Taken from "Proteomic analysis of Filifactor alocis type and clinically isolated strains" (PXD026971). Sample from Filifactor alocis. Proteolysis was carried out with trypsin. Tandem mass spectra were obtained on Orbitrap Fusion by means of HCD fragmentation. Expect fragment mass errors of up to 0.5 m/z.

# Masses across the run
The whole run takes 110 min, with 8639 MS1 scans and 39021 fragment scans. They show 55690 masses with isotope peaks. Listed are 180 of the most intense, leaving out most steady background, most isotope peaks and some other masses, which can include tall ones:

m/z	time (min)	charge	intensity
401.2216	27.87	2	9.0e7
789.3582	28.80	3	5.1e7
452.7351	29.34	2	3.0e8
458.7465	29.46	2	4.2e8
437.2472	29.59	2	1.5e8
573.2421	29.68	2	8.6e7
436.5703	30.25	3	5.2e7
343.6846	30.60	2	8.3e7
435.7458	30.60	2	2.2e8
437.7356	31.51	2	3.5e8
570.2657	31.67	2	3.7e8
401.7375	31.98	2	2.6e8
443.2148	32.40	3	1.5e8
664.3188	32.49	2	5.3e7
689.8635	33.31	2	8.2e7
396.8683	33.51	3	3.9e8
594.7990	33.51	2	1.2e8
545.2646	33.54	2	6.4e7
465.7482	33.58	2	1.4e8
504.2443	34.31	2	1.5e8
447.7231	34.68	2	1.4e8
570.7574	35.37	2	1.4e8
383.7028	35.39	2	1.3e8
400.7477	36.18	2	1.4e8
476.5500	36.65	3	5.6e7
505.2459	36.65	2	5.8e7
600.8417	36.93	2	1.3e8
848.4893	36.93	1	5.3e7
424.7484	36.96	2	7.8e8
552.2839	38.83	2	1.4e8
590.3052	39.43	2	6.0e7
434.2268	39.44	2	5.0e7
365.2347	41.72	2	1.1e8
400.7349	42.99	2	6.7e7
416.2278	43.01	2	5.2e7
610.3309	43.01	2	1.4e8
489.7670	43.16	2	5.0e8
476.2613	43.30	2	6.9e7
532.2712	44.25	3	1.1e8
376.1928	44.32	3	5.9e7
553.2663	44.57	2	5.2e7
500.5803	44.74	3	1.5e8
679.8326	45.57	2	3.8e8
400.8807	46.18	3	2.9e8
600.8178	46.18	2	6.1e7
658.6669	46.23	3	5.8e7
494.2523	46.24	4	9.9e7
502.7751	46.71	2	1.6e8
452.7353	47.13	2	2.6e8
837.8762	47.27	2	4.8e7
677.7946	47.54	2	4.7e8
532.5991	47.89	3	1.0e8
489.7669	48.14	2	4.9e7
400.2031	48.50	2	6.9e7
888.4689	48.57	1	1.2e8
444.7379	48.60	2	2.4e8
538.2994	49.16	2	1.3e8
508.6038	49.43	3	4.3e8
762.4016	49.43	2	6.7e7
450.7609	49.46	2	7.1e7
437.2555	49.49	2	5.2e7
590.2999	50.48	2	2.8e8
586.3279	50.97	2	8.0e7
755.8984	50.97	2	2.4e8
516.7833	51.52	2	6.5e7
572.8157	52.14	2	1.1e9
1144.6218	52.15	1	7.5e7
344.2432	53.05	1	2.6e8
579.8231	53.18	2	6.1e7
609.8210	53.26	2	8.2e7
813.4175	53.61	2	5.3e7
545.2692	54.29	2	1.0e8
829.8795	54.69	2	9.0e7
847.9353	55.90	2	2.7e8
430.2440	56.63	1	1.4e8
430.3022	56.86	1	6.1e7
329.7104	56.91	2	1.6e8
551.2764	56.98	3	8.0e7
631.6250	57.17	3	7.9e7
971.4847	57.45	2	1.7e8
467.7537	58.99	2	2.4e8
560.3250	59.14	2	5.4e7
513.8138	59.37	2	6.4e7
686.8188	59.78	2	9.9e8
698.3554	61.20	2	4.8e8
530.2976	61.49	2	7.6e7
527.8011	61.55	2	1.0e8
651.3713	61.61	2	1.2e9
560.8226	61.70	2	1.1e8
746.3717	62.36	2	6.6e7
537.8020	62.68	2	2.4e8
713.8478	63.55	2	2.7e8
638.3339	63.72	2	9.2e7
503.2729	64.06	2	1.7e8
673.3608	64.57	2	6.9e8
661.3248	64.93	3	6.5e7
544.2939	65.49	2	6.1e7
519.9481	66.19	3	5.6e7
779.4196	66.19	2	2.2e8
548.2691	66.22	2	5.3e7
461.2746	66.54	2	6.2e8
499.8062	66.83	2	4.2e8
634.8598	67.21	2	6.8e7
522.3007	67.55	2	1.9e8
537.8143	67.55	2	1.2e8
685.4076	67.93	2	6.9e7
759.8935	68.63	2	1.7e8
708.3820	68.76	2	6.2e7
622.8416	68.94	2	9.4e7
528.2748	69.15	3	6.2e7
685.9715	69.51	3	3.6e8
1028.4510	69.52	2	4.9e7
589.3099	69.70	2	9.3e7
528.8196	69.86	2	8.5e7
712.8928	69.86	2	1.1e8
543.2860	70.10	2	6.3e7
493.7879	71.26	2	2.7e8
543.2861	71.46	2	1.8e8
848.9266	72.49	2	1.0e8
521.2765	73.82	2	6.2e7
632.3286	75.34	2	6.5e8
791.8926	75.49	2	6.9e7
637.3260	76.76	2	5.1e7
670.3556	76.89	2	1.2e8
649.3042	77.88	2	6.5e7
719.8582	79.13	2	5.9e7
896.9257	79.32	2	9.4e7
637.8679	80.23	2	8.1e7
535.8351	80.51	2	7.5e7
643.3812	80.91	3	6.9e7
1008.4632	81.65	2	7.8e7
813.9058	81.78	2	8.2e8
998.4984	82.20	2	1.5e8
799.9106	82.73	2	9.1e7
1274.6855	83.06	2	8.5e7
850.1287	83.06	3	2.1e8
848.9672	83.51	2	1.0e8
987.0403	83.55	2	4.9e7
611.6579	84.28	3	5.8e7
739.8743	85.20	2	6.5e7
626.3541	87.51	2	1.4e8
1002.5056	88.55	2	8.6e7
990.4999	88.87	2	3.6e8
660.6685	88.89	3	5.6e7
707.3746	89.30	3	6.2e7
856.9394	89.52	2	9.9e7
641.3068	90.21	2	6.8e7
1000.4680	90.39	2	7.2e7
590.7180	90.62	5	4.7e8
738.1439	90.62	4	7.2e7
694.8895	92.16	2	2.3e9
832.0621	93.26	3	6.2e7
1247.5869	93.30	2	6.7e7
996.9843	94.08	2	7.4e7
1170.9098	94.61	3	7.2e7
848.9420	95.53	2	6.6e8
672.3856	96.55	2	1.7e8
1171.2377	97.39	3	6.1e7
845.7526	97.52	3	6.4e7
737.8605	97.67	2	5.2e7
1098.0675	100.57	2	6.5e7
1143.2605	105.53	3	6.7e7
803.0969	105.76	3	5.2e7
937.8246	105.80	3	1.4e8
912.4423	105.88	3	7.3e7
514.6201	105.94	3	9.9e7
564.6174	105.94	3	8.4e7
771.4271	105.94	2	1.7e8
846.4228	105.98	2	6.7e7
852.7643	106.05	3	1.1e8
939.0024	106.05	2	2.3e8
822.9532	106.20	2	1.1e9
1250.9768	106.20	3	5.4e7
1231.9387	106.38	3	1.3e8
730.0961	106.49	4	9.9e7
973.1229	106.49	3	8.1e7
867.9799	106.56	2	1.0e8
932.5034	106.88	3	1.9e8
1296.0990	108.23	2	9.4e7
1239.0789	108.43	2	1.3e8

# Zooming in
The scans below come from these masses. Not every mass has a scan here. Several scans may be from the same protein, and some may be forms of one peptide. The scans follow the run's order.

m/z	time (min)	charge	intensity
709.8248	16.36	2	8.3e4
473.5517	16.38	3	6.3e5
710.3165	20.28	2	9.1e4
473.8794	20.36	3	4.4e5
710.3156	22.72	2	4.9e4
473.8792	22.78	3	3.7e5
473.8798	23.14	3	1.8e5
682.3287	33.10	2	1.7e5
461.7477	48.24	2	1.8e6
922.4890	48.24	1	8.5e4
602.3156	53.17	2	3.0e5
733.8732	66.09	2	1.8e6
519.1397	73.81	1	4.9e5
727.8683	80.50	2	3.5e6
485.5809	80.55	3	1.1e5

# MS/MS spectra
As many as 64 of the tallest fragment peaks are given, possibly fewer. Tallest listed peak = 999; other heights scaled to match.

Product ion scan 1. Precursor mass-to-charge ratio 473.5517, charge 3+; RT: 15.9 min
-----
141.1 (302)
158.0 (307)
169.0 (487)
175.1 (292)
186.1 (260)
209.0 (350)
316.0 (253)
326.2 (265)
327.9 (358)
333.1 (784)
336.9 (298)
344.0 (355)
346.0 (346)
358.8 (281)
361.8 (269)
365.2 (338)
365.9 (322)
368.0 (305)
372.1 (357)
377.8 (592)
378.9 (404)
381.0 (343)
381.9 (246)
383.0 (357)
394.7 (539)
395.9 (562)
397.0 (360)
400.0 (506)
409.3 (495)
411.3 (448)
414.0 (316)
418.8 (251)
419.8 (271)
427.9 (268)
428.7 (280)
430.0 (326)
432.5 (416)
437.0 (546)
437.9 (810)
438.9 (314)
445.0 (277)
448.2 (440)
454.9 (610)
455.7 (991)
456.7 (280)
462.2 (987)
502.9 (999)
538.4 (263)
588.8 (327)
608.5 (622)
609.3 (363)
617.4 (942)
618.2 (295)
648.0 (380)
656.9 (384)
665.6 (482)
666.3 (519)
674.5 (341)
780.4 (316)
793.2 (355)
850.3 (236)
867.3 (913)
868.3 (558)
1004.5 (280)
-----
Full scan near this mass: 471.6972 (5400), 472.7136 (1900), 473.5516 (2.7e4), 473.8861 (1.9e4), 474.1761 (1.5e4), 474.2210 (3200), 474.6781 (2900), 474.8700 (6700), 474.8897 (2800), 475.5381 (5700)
Peak labels: 175.1 (y1); 333.1 (y3); 462.2 (y4); 666.3 (y6); 780.4 (y7); 867.3 (y8); 1004.5 (y9); 502.9 (y9++); 538.4 (y10++); 588.8 (y11++); 617.4 (y12++); 674.5 (y13++); 186.1 (b2); 344.0 (b4); 850.3 (y8-NH3); 326.2 (b4-H2O); 158.0 (a2); 316.0 (y3-NH3 or a4); 868.3 (y8 iso1)
Assignment: ANGTAHSNGFEASR, very strong, 99%

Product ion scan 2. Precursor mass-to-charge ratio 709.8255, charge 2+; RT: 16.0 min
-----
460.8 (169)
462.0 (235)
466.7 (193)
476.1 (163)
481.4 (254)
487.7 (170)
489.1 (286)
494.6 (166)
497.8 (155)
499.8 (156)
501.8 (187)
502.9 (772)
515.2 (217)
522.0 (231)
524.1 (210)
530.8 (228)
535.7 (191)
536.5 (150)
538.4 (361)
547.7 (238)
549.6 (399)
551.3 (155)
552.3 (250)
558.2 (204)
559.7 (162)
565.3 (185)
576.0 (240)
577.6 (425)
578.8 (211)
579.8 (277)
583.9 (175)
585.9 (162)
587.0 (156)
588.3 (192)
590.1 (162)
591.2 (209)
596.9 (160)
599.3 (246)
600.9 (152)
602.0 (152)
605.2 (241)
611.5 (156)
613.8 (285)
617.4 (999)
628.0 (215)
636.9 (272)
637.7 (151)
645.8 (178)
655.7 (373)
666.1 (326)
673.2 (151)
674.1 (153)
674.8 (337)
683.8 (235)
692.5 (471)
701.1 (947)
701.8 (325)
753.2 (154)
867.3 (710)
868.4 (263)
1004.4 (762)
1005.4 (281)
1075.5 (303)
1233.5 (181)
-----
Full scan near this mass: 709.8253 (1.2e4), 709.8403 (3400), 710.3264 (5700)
Same neutral mass as scan 1, in a different charge state and at about the same time. Shared peaks include scan 1's y4, y6, y8, y9, y9++, y10++, y12++ and y13++.
Peak labels: 462.0 (y4); 666.1 (y6); 867.3 (y8); 1004.4 (y9); 502.9 (y9++); 1075.5 (y10); 538.4 (y10++); 1233.5 (y12); 617.4 (y12++); 674.8 (y13++); 552.3 (b6); 753.2 (b8); 591.2 (y5-H2O); 524.1 (a6); 701.1 (p-H2O++); 701.8 (p-NH3++); 868.4 (y8 iso1); 1005.4 (y9 iso1)
Assignment: ANGTAHSNGFEASR, very strong, 99%

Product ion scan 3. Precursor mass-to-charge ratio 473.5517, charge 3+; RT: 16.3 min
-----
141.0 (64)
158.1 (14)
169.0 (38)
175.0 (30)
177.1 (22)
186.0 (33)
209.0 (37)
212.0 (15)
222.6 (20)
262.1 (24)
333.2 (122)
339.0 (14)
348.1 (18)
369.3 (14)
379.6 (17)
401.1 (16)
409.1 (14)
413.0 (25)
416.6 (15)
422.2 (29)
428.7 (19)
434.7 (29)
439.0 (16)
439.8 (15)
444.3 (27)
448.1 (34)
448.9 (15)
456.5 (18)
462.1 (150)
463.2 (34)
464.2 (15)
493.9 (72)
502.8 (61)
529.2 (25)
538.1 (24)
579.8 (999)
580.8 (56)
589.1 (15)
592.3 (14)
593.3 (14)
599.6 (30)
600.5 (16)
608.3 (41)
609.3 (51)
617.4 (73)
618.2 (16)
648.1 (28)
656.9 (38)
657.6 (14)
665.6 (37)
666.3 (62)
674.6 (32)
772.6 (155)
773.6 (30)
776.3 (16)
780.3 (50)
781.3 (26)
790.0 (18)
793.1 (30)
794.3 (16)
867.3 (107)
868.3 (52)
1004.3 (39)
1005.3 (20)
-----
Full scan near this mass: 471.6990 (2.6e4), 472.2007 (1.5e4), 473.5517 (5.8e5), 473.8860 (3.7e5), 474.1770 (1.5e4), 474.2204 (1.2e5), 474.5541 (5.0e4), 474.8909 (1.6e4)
Same precursor as scan 1 and at about the same time. Recurring here: that scan's y3, y4, y6, y7, y8, y9++, y10++ and y12++.
Peak labels: 175.0 (y1); 262.1 (y2); 333.2 (y3); 462.1 (y4); 609.3 (y5); 666.3 (y6); 780.3 (y7); 867.3 (y8); 502.8 (y9++); 538.1 (y10++); 617.4 (y12++); 186.0 (b2); 169.0 (b2-NH3); 463.2 (y4 iso1); 781.3 (y7 iso1); 868.3 (y8 iso1)
Assignment: ANGTAHSNGFEASR, very strong, 99%

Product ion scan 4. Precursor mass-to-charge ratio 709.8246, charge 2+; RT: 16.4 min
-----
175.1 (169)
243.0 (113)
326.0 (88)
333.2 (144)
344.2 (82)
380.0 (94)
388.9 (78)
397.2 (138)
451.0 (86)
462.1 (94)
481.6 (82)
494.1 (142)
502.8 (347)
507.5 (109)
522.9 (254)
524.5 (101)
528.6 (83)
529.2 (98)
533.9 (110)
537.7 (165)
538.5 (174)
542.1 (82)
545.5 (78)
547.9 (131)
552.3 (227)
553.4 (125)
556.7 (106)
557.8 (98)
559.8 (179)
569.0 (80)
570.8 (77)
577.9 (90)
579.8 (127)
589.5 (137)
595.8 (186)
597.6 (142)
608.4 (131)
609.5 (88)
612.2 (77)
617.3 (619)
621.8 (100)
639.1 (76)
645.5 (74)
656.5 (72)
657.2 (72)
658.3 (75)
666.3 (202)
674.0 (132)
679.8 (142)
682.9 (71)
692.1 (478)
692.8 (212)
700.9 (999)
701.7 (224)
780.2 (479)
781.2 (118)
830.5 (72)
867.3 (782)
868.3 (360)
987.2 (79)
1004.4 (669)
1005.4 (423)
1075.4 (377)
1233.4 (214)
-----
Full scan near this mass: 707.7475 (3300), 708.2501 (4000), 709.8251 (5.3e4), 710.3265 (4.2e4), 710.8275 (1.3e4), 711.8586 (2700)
Same neutral mass as scan 1, at another charge. The peaks in common include that scan's y4, y6, y7, y8, y9, y9++, y10++ and y12++.
Peak labels: 175.1 (y1); 333.2 (y3); 462.1 (y4); 666.3 (y6); 780.2 (y7); 867.3 (y8); 1004.4 (y9); 502.8 (y9++); 1075.4 (y10); 538.5 (y10++); 1233.4 (y12); 617.3 (y12++); 243.0 (b3); 344.2 (b4); 552.3 (b6); 639.1 (b7); 326.0 (b4-H2O); 397.2 (b5-H2O); 700.9 (p-H2O++); 781.2 (y7 iso1); 868.3 (y8 iso1); 1005.4 (y9 iso1)
Assignment: ANGTAHSNGFEASR, very strong, 99%

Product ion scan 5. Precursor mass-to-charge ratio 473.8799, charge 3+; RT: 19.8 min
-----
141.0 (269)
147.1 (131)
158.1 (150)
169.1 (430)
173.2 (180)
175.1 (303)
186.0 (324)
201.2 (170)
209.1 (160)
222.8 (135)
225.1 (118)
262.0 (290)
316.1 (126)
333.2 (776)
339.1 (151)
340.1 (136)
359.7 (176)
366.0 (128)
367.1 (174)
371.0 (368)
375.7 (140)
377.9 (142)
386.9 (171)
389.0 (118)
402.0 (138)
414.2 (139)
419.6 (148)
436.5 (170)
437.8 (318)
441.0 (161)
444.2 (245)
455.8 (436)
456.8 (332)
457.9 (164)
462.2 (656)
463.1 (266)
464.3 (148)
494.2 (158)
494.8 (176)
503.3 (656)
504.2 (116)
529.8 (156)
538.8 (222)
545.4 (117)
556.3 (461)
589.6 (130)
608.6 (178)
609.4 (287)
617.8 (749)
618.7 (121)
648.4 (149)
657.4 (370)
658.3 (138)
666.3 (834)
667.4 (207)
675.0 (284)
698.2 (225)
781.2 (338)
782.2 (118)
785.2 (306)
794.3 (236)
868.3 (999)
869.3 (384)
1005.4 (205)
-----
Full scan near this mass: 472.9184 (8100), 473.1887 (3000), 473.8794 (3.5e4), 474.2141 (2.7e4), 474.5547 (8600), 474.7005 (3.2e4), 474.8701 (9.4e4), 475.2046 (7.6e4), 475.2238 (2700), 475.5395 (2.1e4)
Relative to scan 2, this peptide measures about 0.98 Da heavier. Recurring here: that scan's y4, y6, y9++, y10++, y12++ and y13++.
Peak labels: 175.1 (y1); 262.0 (y2); 333.2 (y3); 462.2 (y4); 666.3 (y6); 781.2 (y7); 868.3 (y8); 1005.4 (y9); 503.3 (y9++); 538.8 (y10++); 359.7 (y10+++); 617.8 (y12++); 675.0 (y13++); 186.0 (b2); 377.9 (b8++); 444.2 (y4-H2O); 225.1 (b3-H2O); 158.1 (a2 or y1-NH3); 316.1 (y3-NH3 or a4); 609.4 (y5 or y12-NH3++); 463.1 (y4 iso1); 667.4 (y6 iso1); 782.2 (y7 iso1); 869.3 (y8 iso1)
Assignment: ANGTAHSN[+0.9840]GFEASR, very strong, 98%

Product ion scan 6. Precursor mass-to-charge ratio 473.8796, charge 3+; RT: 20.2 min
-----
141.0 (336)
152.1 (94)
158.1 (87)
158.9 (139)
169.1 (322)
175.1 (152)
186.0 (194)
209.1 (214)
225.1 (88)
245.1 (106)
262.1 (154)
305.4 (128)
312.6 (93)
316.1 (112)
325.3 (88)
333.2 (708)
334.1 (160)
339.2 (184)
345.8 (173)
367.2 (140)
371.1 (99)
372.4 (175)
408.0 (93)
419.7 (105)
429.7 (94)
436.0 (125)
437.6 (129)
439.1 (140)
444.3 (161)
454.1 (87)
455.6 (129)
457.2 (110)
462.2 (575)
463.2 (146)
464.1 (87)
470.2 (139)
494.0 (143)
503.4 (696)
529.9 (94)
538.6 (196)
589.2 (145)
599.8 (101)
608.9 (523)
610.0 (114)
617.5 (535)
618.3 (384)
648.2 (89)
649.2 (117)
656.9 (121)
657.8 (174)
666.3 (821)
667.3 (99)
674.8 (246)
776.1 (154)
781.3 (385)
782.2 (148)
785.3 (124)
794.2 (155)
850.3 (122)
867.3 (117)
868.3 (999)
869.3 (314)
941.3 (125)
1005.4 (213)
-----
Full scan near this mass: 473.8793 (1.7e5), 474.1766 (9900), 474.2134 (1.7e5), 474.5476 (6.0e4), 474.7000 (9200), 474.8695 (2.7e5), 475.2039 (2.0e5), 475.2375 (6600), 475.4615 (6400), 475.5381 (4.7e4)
The same precursor as scan 5 and at about the same time. Shared peaks include that scan's y6, y7, y8, y9, y9++, y10++, y12++ and y13++.
Peak labels: 175.1 (y1); 262.1 (y2); 333.2 (y3); 462.2 (y4); 666.3 (y6); 781.3 (y7); 868.3 (y8); 1005.4 (y9); 503.4 (y9++); 538.6 (y10++); 589.2 (y11++); 617.5 (y12++); 674.8 (y13++); 186.0 (b2); 245.1 (y2-NH3); 648.2 (y6-H2O); 649.2 (y6-NH3); 608.9 (y12-H2O++); 169.1 (b2-NH3); 158.1 (a2 or y1-NH3); 316.1 (y3-NH3 or a4); 463.2 (y4 iso1); 667.3 (y6 iso1); 782.2 (y7 iso1); 869.3 (y8 iso1)
Assignment: ANGTAHSN[+0.9840]GFEASR, very strong, 98%

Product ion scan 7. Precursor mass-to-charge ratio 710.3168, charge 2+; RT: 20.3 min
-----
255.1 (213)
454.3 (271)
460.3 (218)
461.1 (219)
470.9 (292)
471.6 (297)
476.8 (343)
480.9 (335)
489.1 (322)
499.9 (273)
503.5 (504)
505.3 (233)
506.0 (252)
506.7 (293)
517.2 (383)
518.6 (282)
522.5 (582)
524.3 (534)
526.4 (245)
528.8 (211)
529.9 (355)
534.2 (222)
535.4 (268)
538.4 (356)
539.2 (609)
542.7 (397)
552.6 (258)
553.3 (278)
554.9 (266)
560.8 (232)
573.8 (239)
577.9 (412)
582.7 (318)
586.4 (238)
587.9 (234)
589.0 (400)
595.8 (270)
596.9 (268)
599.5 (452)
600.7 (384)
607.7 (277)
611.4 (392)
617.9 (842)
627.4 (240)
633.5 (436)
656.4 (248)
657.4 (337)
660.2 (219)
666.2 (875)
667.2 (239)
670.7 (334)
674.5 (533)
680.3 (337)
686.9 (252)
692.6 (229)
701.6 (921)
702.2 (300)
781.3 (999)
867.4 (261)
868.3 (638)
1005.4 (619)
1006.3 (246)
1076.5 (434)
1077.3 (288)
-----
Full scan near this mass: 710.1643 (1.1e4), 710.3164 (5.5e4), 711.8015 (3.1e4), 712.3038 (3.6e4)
The same neutral mass as scan 5, in a different charge state. Shared peaks include that scan's y6, y7, y8, y9 and y12++.
Peak labels: 666.2 (y6); 781.3 (y7); 868.3 (y8); 1005.4 (y9); 1076.5 (y10); 617.9 (y12++); 534.2 (b6-H2O); 701.6 (p-H2O++); 667.2 (y6 iso1); 1006.3 (y9 iso1); 1077.3 (y10 iso1)
Assignment: ANGTAHSN[+0.9840]GFEASR, strong, 90%

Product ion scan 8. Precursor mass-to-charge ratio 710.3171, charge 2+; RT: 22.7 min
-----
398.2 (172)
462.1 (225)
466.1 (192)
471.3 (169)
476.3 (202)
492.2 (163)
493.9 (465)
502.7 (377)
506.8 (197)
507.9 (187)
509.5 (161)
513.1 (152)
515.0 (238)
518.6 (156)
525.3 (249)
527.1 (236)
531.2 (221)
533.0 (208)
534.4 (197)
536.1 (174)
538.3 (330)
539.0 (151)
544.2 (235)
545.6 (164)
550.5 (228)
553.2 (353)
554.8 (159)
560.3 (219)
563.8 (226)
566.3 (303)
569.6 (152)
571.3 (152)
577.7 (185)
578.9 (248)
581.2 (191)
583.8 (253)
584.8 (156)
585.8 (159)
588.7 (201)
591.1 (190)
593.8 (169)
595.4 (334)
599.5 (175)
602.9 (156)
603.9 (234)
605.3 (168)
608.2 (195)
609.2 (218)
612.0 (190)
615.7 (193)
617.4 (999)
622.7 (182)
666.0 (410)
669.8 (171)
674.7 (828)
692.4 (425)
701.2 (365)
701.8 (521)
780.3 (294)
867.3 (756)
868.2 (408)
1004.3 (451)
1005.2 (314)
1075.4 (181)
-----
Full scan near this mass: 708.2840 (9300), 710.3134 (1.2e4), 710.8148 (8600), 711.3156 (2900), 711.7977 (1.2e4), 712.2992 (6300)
The same neutral mass as scan 5, in a different charge state, but 3 min later. A modification may sit on another residue here, which would move the fragments between the two sites. The peaks in common include scan 5's y4, y12++ and y13++.
Peak labels: 462.1 (y4); 609.2 (y5); 780.3 (y7); 867.3 (y8); 1004.3 (y9); 502.7 (y9++); 1075.4 (y10); 538.3 (y10++); 588.7 (y11++); 617.4 (y12++); 674.7 (y13++); 553.2 (b6); 536.1 (b6-NH3); 701.2 (p-H2O++); 868.2 (y8 iso1); 1005.2 (y9 iso1)
Assignment: AN[+0.9840]GTAHSNGFEASR, very strong, 98%

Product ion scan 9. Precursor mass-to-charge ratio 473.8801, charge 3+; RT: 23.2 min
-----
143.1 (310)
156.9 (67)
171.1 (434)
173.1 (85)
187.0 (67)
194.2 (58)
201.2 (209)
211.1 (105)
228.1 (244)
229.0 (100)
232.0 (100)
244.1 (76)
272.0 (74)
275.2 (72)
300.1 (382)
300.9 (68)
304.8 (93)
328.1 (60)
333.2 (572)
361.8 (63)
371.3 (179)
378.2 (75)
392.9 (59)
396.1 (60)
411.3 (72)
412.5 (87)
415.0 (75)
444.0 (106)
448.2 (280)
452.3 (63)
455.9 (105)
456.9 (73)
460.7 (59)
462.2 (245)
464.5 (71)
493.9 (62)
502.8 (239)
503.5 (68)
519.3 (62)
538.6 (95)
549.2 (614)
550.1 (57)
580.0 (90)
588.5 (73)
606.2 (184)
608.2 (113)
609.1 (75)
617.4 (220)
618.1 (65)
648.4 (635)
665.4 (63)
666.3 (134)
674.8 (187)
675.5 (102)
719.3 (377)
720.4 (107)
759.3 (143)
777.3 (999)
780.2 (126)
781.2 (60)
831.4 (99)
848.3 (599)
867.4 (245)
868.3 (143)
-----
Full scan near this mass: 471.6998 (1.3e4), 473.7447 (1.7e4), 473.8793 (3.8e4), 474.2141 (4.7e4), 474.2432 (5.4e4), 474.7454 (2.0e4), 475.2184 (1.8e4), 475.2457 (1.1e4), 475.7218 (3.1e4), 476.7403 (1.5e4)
Same precursor as scan 5, but 3 min later. A modification may sit on another residue here, which would move the fragments between the two sites. The peaks in common include scan 5's y3, y4, y6, y10++, y12++ and y13++.
Peak labels: 333.2 (y3); 462.2 (y4); 666.3 (y6); 780.2 (y7); 867.4 (y8); 502.8 (y9++); 538.6 (y10++); 617.4 (y12++); 674.8 (y13++); 187.0 (b2); 244.1 (b3); 173.1 (b4++); 608.2 (y12-H2O++); 328.1 (b4-NH3); 580.0 (b12++ or y11-H2O++); 781.2 (y7 iso1); 868.3 (y8 iso1)
Assignment: AN[+0.9840]GTAHSNGFEASR, very strong, 98%

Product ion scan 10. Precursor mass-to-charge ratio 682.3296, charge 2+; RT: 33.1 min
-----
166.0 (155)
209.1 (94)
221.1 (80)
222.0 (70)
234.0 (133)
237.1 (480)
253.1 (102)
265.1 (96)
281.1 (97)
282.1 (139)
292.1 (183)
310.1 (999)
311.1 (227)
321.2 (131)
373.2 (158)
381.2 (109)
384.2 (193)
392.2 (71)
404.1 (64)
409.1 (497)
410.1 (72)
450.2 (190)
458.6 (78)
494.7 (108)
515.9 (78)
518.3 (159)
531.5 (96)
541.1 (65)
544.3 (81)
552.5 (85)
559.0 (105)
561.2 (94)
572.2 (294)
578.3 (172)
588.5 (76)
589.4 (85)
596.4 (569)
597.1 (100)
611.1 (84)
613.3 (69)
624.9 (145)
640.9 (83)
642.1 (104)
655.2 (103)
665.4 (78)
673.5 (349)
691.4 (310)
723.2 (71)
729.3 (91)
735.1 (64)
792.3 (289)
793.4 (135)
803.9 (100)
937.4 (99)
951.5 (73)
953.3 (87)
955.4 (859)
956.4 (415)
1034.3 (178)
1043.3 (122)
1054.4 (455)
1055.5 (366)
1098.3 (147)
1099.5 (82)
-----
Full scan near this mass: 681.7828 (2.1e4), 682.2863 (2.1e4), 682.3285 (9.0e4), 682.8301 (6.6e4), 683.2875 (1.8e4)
Peak labels: 234.0 (y2); 321.2 (y3); 450.2 (y4); 578.3 (y5); 691.4 (y6); 792.3 (y7); 955.4 (y8); 1054.4 (y9); 596.4 (y10++); 624.9 (y11++); 310.1 (b3); 409.1 (b4); 572.2 (b5); 1043.3 (b9); 561.2 (y5-NH3); 937.4 (y8-H2O); 292.1 (b3-H2O); 655.2 (b6-H2O); 282.1 (a3); 381.2 (a4); 544.3 (a5); 673.5 (p-H2O++); 410.1 (b4 iso1); 793.4 (y7 iso1); 956.4 (y8 iso1); 1055.5 (y9 iso1)
Assignment: DGHVYTLQESSK, very strong, 99%

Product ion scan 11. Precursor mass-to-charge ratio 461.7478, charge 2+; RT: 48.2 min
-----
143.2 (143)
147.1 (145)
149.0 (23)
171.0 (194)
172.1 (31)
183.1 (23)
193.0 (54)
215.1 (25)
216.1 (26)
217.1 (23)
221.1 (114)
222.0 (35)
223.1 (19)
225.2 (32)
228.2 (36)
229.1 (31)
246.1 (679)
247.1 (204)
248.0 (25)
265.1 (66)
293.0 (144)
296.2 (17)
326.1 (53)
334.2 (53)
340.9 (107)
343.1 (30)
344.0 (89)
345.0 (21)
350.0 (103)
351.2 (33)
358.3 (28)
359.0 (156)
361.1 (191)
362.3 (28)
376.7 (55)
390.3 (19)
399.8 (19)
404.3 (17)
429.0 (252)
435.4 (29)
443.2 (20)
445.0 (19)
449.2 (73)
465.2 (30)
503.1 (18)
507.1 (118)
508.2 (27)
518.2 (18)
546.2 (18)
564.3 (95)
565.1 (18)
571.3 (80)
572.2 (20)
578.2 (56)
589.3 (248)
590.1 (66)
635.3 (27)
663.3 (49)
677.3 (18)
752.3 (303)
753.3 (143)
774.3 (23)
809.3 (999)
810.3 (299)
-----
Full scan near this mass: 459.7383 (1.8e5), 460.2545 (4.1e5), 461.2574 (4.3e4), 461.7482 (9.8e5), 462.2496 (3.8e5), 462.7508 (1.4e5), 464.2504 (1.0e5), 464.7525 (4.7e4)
Peak labels: 147.1 (y1); 246.1 (y2); 361.1 (y3); 589.3 (y5); 752.3 (y6); 376.7 (y6++); 809.3 (y7); 171.0 (b2); 334.2 (b3); 677.3 (b6); 228.2 (y2-H2O); 343.1 (y3-H2O); 344.0 (y3-NH3); 443.2 (y4-NH3); 571.3 (y5-H2O); 590.1 (y5 iso1); 753.3 (y6 iso1); 810.3 (y7 iso1)
Assignment: LGYEVDVK, very strong, 99%

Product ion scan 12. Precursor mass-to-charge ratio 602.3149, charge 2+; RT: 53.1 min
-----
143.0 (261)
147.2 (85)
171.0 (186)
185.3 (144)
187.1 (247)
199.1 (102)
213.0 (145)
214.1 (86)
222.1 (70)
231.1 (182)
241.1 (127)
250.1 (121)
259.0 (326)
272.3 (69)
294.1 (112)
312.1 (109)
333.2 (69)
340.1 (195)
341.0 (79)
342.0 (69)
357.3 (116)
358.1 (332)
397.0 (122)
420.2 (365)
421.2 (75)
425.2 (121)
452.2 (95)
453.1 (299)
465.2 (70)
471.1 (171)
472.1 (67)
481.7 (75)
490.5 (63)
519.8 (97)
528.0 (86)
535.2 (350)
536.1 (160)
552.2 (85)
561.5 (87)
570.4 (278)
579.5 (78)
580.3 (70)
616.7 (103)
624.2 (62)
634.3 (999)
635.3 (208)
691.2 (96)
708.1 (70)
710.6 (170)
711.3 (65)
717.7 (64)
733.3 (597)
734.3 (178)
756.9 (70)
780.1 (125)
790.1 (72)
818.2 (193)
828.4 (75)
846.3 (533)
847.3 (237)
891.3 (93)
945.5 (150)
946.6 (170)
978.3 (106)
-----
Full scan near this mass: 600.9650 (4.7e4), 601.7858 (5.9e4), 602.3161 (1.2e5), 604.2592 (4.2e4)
Peak labels: 420.2 (y4); 535.2 (y5); 634.3 (y6); 733.3 (y7); 846.3 (y8); 945.5 (y9); 259.0 (b2); 358.1 (b3); 471.1 (b4); 570.4 (b5); 828.4 (y8-H2O); 241.1 (b2-H2O); 340.1 (b3-H2O); 453.1 (b4-H2O); 552.2 (b5-H2O); 231.1 (a2); 421.2 (y4 iso1); 472.1 (b4 iso1); 536.1 (y5 iso1); 635.3 (y6 iso1); 734.3 (y7 iso1); 847.3 (y8 iso1)
Assignment: EEVLVVDTGSR, very strong, 99%

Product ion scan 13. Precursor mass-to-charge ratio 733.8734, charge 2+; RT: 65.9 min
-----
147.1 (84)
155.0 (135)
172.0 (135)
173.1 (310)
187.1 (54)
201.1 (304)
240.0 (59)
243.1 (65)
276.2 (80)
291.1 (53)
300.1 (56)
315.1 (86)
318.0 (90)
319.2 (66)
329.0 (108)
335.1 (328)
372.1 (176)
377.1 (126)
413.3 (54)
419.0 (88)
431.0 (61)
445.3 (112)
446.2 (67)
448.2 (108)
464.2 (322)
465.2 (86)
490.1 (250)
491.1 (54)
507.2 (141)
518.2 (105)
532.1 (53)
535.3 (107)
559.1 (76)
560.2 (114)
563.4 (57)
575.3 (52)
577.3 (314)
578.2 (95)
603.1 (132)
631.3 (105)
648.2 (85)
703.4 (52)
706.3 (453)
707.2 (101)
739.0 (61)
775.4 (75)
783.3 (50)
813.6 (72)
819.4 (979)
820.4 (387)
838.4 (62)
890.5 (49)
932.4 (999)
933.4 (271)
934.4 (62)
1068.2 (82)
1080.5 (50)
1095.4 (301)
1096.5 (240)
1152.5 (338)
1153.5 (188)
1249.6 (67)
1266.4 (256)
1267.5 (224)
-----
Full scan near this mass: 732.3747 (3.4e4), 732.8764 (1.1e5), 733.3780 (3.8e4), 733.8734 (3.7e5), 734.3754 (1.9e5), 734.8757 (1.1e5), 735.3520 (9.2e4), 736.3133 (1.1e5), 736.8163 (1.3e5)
Peak labels: 147.1 (y1); 276.2 (y2); 377.1 (y3); 464.2 (y4); 577.3 (y5); 706.3 (y6); 819.4 (y7); 932.4 (y8); 1095.4 (y9); 1152.5 (y10); 201.1 (b2); 315.1 (b3); 372.1 (b4); 535.3 (b5); 648.2 (b6); 890.5 (b8); 560.2 (y5-NH3); 1249.6 (y11-NH3); 518.2 (b5-NH3); 631.3 (b6-NH3); 173.1 (a2); 507.2 (a5); 465.2 (y4 iso1); 578.2 (y5 iso1); 707.2 (y6 iso1); 820.4 (y7 iso1); 933.4 (y8 iso1); 1096.5 (y9 iso1); 1153.5 (y10 iso1)
Assignment: AENGYIIELSTEK, very strong, 99%

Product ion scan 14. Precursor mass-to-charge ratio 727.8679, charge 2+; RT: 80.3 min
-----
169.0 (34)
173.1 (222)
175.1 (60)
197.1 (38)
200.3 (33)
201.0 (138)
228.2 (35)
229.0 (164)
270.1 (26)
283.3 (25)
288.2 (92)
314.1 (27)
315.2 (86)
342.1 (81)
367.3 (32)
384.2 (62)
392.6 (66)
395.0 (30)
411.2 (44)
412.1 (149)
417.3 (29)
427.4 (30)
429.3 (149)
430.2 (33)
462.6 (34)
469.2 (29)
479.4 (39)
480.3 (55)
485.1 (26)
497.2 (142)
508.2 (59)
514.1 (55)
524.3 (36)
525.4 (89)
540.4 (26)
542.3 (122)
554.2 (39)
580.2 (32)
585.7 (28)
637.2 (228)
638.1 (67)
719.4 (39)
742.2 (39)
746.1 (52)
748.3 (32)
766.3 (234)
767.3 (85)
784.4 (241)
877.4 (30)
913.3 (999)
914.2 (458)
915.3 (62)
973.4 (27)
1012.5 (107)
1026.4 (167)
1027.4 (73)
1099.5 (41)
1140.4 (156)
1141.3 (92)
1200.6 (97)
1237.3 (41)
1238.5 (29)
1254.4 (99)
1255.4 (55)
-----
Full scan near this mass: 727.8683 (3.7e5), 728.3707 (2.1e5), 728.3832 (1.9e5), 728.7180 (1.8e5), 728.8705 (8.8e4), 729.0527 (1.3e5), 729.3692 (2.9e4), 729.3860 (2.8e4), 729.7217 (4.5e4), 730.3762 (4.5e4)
Peak labels: 175.1 (y1); 288.2 (y2); 417.3 (y3); 580.2 (y4); 637.2 (y5); 766.3 (y6); 913.3 (y7); 1026.4 (y8); 1140.4 (y9); 1254.4 (y10); 201.0 (b2); 315.2 (b3); 429.3 (b4); 542.3 (b5); 270.1 (y2-H2O); 748.3 (y6-H2O); 411.2 (b4-H2O); 412.1 (b4-NH3); 524.3 (b5-H2O); 525.4 (b5-NH3); 173.1 (a2); 430.2 (b4 iso1); 638.1 (y5 iso1); 767.3 (y6 iso1); 914.2 (y7 iso1); 1027.4 (y8 iso1); 1141.3 (y9 iso1); 1255.4 (y10 iso1)
Assignment: SLNNIFEGYEIR, very strong, 99%

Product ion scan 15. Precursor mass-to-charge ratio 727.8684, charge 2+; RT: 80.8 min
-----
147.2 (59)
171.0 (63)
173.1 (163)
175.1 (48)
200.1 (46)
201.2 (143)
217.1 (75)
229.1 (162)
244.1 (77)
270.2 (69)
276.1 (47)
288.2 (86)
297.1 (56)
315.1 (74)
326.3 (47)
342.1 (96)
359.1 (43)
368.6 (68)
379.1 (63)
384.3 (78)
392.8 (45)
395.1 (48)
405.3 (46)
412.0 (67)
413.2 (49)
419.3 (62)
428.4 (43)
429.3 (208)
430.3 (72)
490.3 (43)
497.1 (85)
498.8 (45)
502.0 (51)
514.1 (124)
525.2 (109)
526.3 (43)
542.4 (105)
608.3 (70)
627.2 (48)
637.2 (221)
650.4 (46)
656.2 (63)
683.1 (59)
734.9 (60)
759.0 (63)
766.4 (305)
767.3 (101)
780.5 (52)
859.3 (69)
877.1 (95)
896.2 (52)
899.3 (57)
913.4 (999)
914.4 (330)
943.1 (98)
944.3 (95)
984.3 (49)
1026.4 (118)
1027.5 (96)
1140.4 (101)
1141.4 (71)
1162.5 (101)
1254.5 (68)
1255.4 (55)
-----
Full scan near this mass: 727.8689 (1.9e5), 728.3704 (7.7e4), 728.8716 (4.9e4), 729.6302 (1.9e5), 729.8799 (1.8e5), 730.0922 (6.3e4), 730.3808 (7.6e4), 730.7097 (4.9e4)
The same precursor as scan 14 and at about the same time. Recurring here: scan 14's y1, y2, y5, y6, y7, y8, y9 and y10.
Peak labels: 175.1 (y1); 288.2 (y2); 637.2 (y5); 766.4 (y6); 913.4 (y7); 1026.4 (y8); 1140.4 (y9); 1254.5 (y10); 201.2 (b2); 315.1 (b3); 429.3 (b4); 542.4 (b5); 270.2 (y2-H2O); 297.1 (b3-H2O); 412.0 (b4-NH3); 525.2 (b5-NH3); 173.1 (a2); 514.1 (a5 or y8++); 430.3 (b4 iso1); 526.3 (b5-NH3 iso1); 767.3 (y6 iso1); 914.4 (y7 iso1); 1027.5 (y8 iso1); 1141.4 (y9 iso1); 1255.4 (y10 iso1)
Assignment: SLNNIFEGYEIR, very strong, 99%

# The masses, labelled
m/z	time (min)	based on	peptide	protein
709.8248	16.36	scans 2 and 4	ANGTAHSNGFEASR	SLH domain-containing protein (D6GTY1)
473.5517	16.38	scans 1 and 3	ANGTAHSNGFEASR	SLH domain-containing protein (D6GTY1)
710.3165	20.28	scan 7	ANGTAHSN[+0.9840]GFEASR	SLH domain-containing protein (D6GTY1)
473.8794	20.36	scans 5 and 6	ANGTAHSN[+0.9840]GFEASR	SLH domain-containing protein (D6GTY1)
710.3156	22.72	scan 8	AN[+0.9840]GTAHSNGFEASR	SLH domain-containing protein (D6GTY1)
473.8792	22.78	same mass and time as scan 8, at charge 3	AN[+0.9840]GTAHSNGFEASR	SLH domain-containing protein (D6GTY1)
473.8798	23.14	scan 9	AN[+0.9840]GTAHSNGFEASR	SLH domain-containing protein (D6GTY1)
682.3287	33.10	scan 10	DGHVYTLQESSK	SLH domain-containing protein (D6GTY1)
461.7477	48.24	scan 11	LGYEVDVK	SLH domain-containing protein (D6GTY1)
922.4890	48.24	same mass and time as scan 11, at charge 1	LGYEVDVK	SLH domain-containing protein (D6GTY1)
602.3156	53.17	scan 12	EEVLVVDTGSR	SLH domain-containing protein (D6GTY1)
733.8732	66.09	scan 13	AENGYIIELSTEK	SLH domain-containing protein (D6GTY1)
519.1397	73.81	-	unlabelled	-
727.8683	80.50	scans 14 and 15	SLNNIFEGYEIR	SLH domain-containing protein (D6GTY1)
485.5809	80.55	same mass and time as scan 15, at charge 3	SLNNIFEGYEIR	SLH domain-containing protein (D6GTY1)

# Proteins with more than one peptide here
- Scans 1, 2, 3, 4, 5, 6, 7, 8, 9, 10, 11, 12, 13, 14 and 15: 6 peptides of SLH domain-containing protein (HMPREF0389_01571, D6GTY1). These scans cover residues 486-497, 514-534, 552-562 and 584-609 of its 615 residues.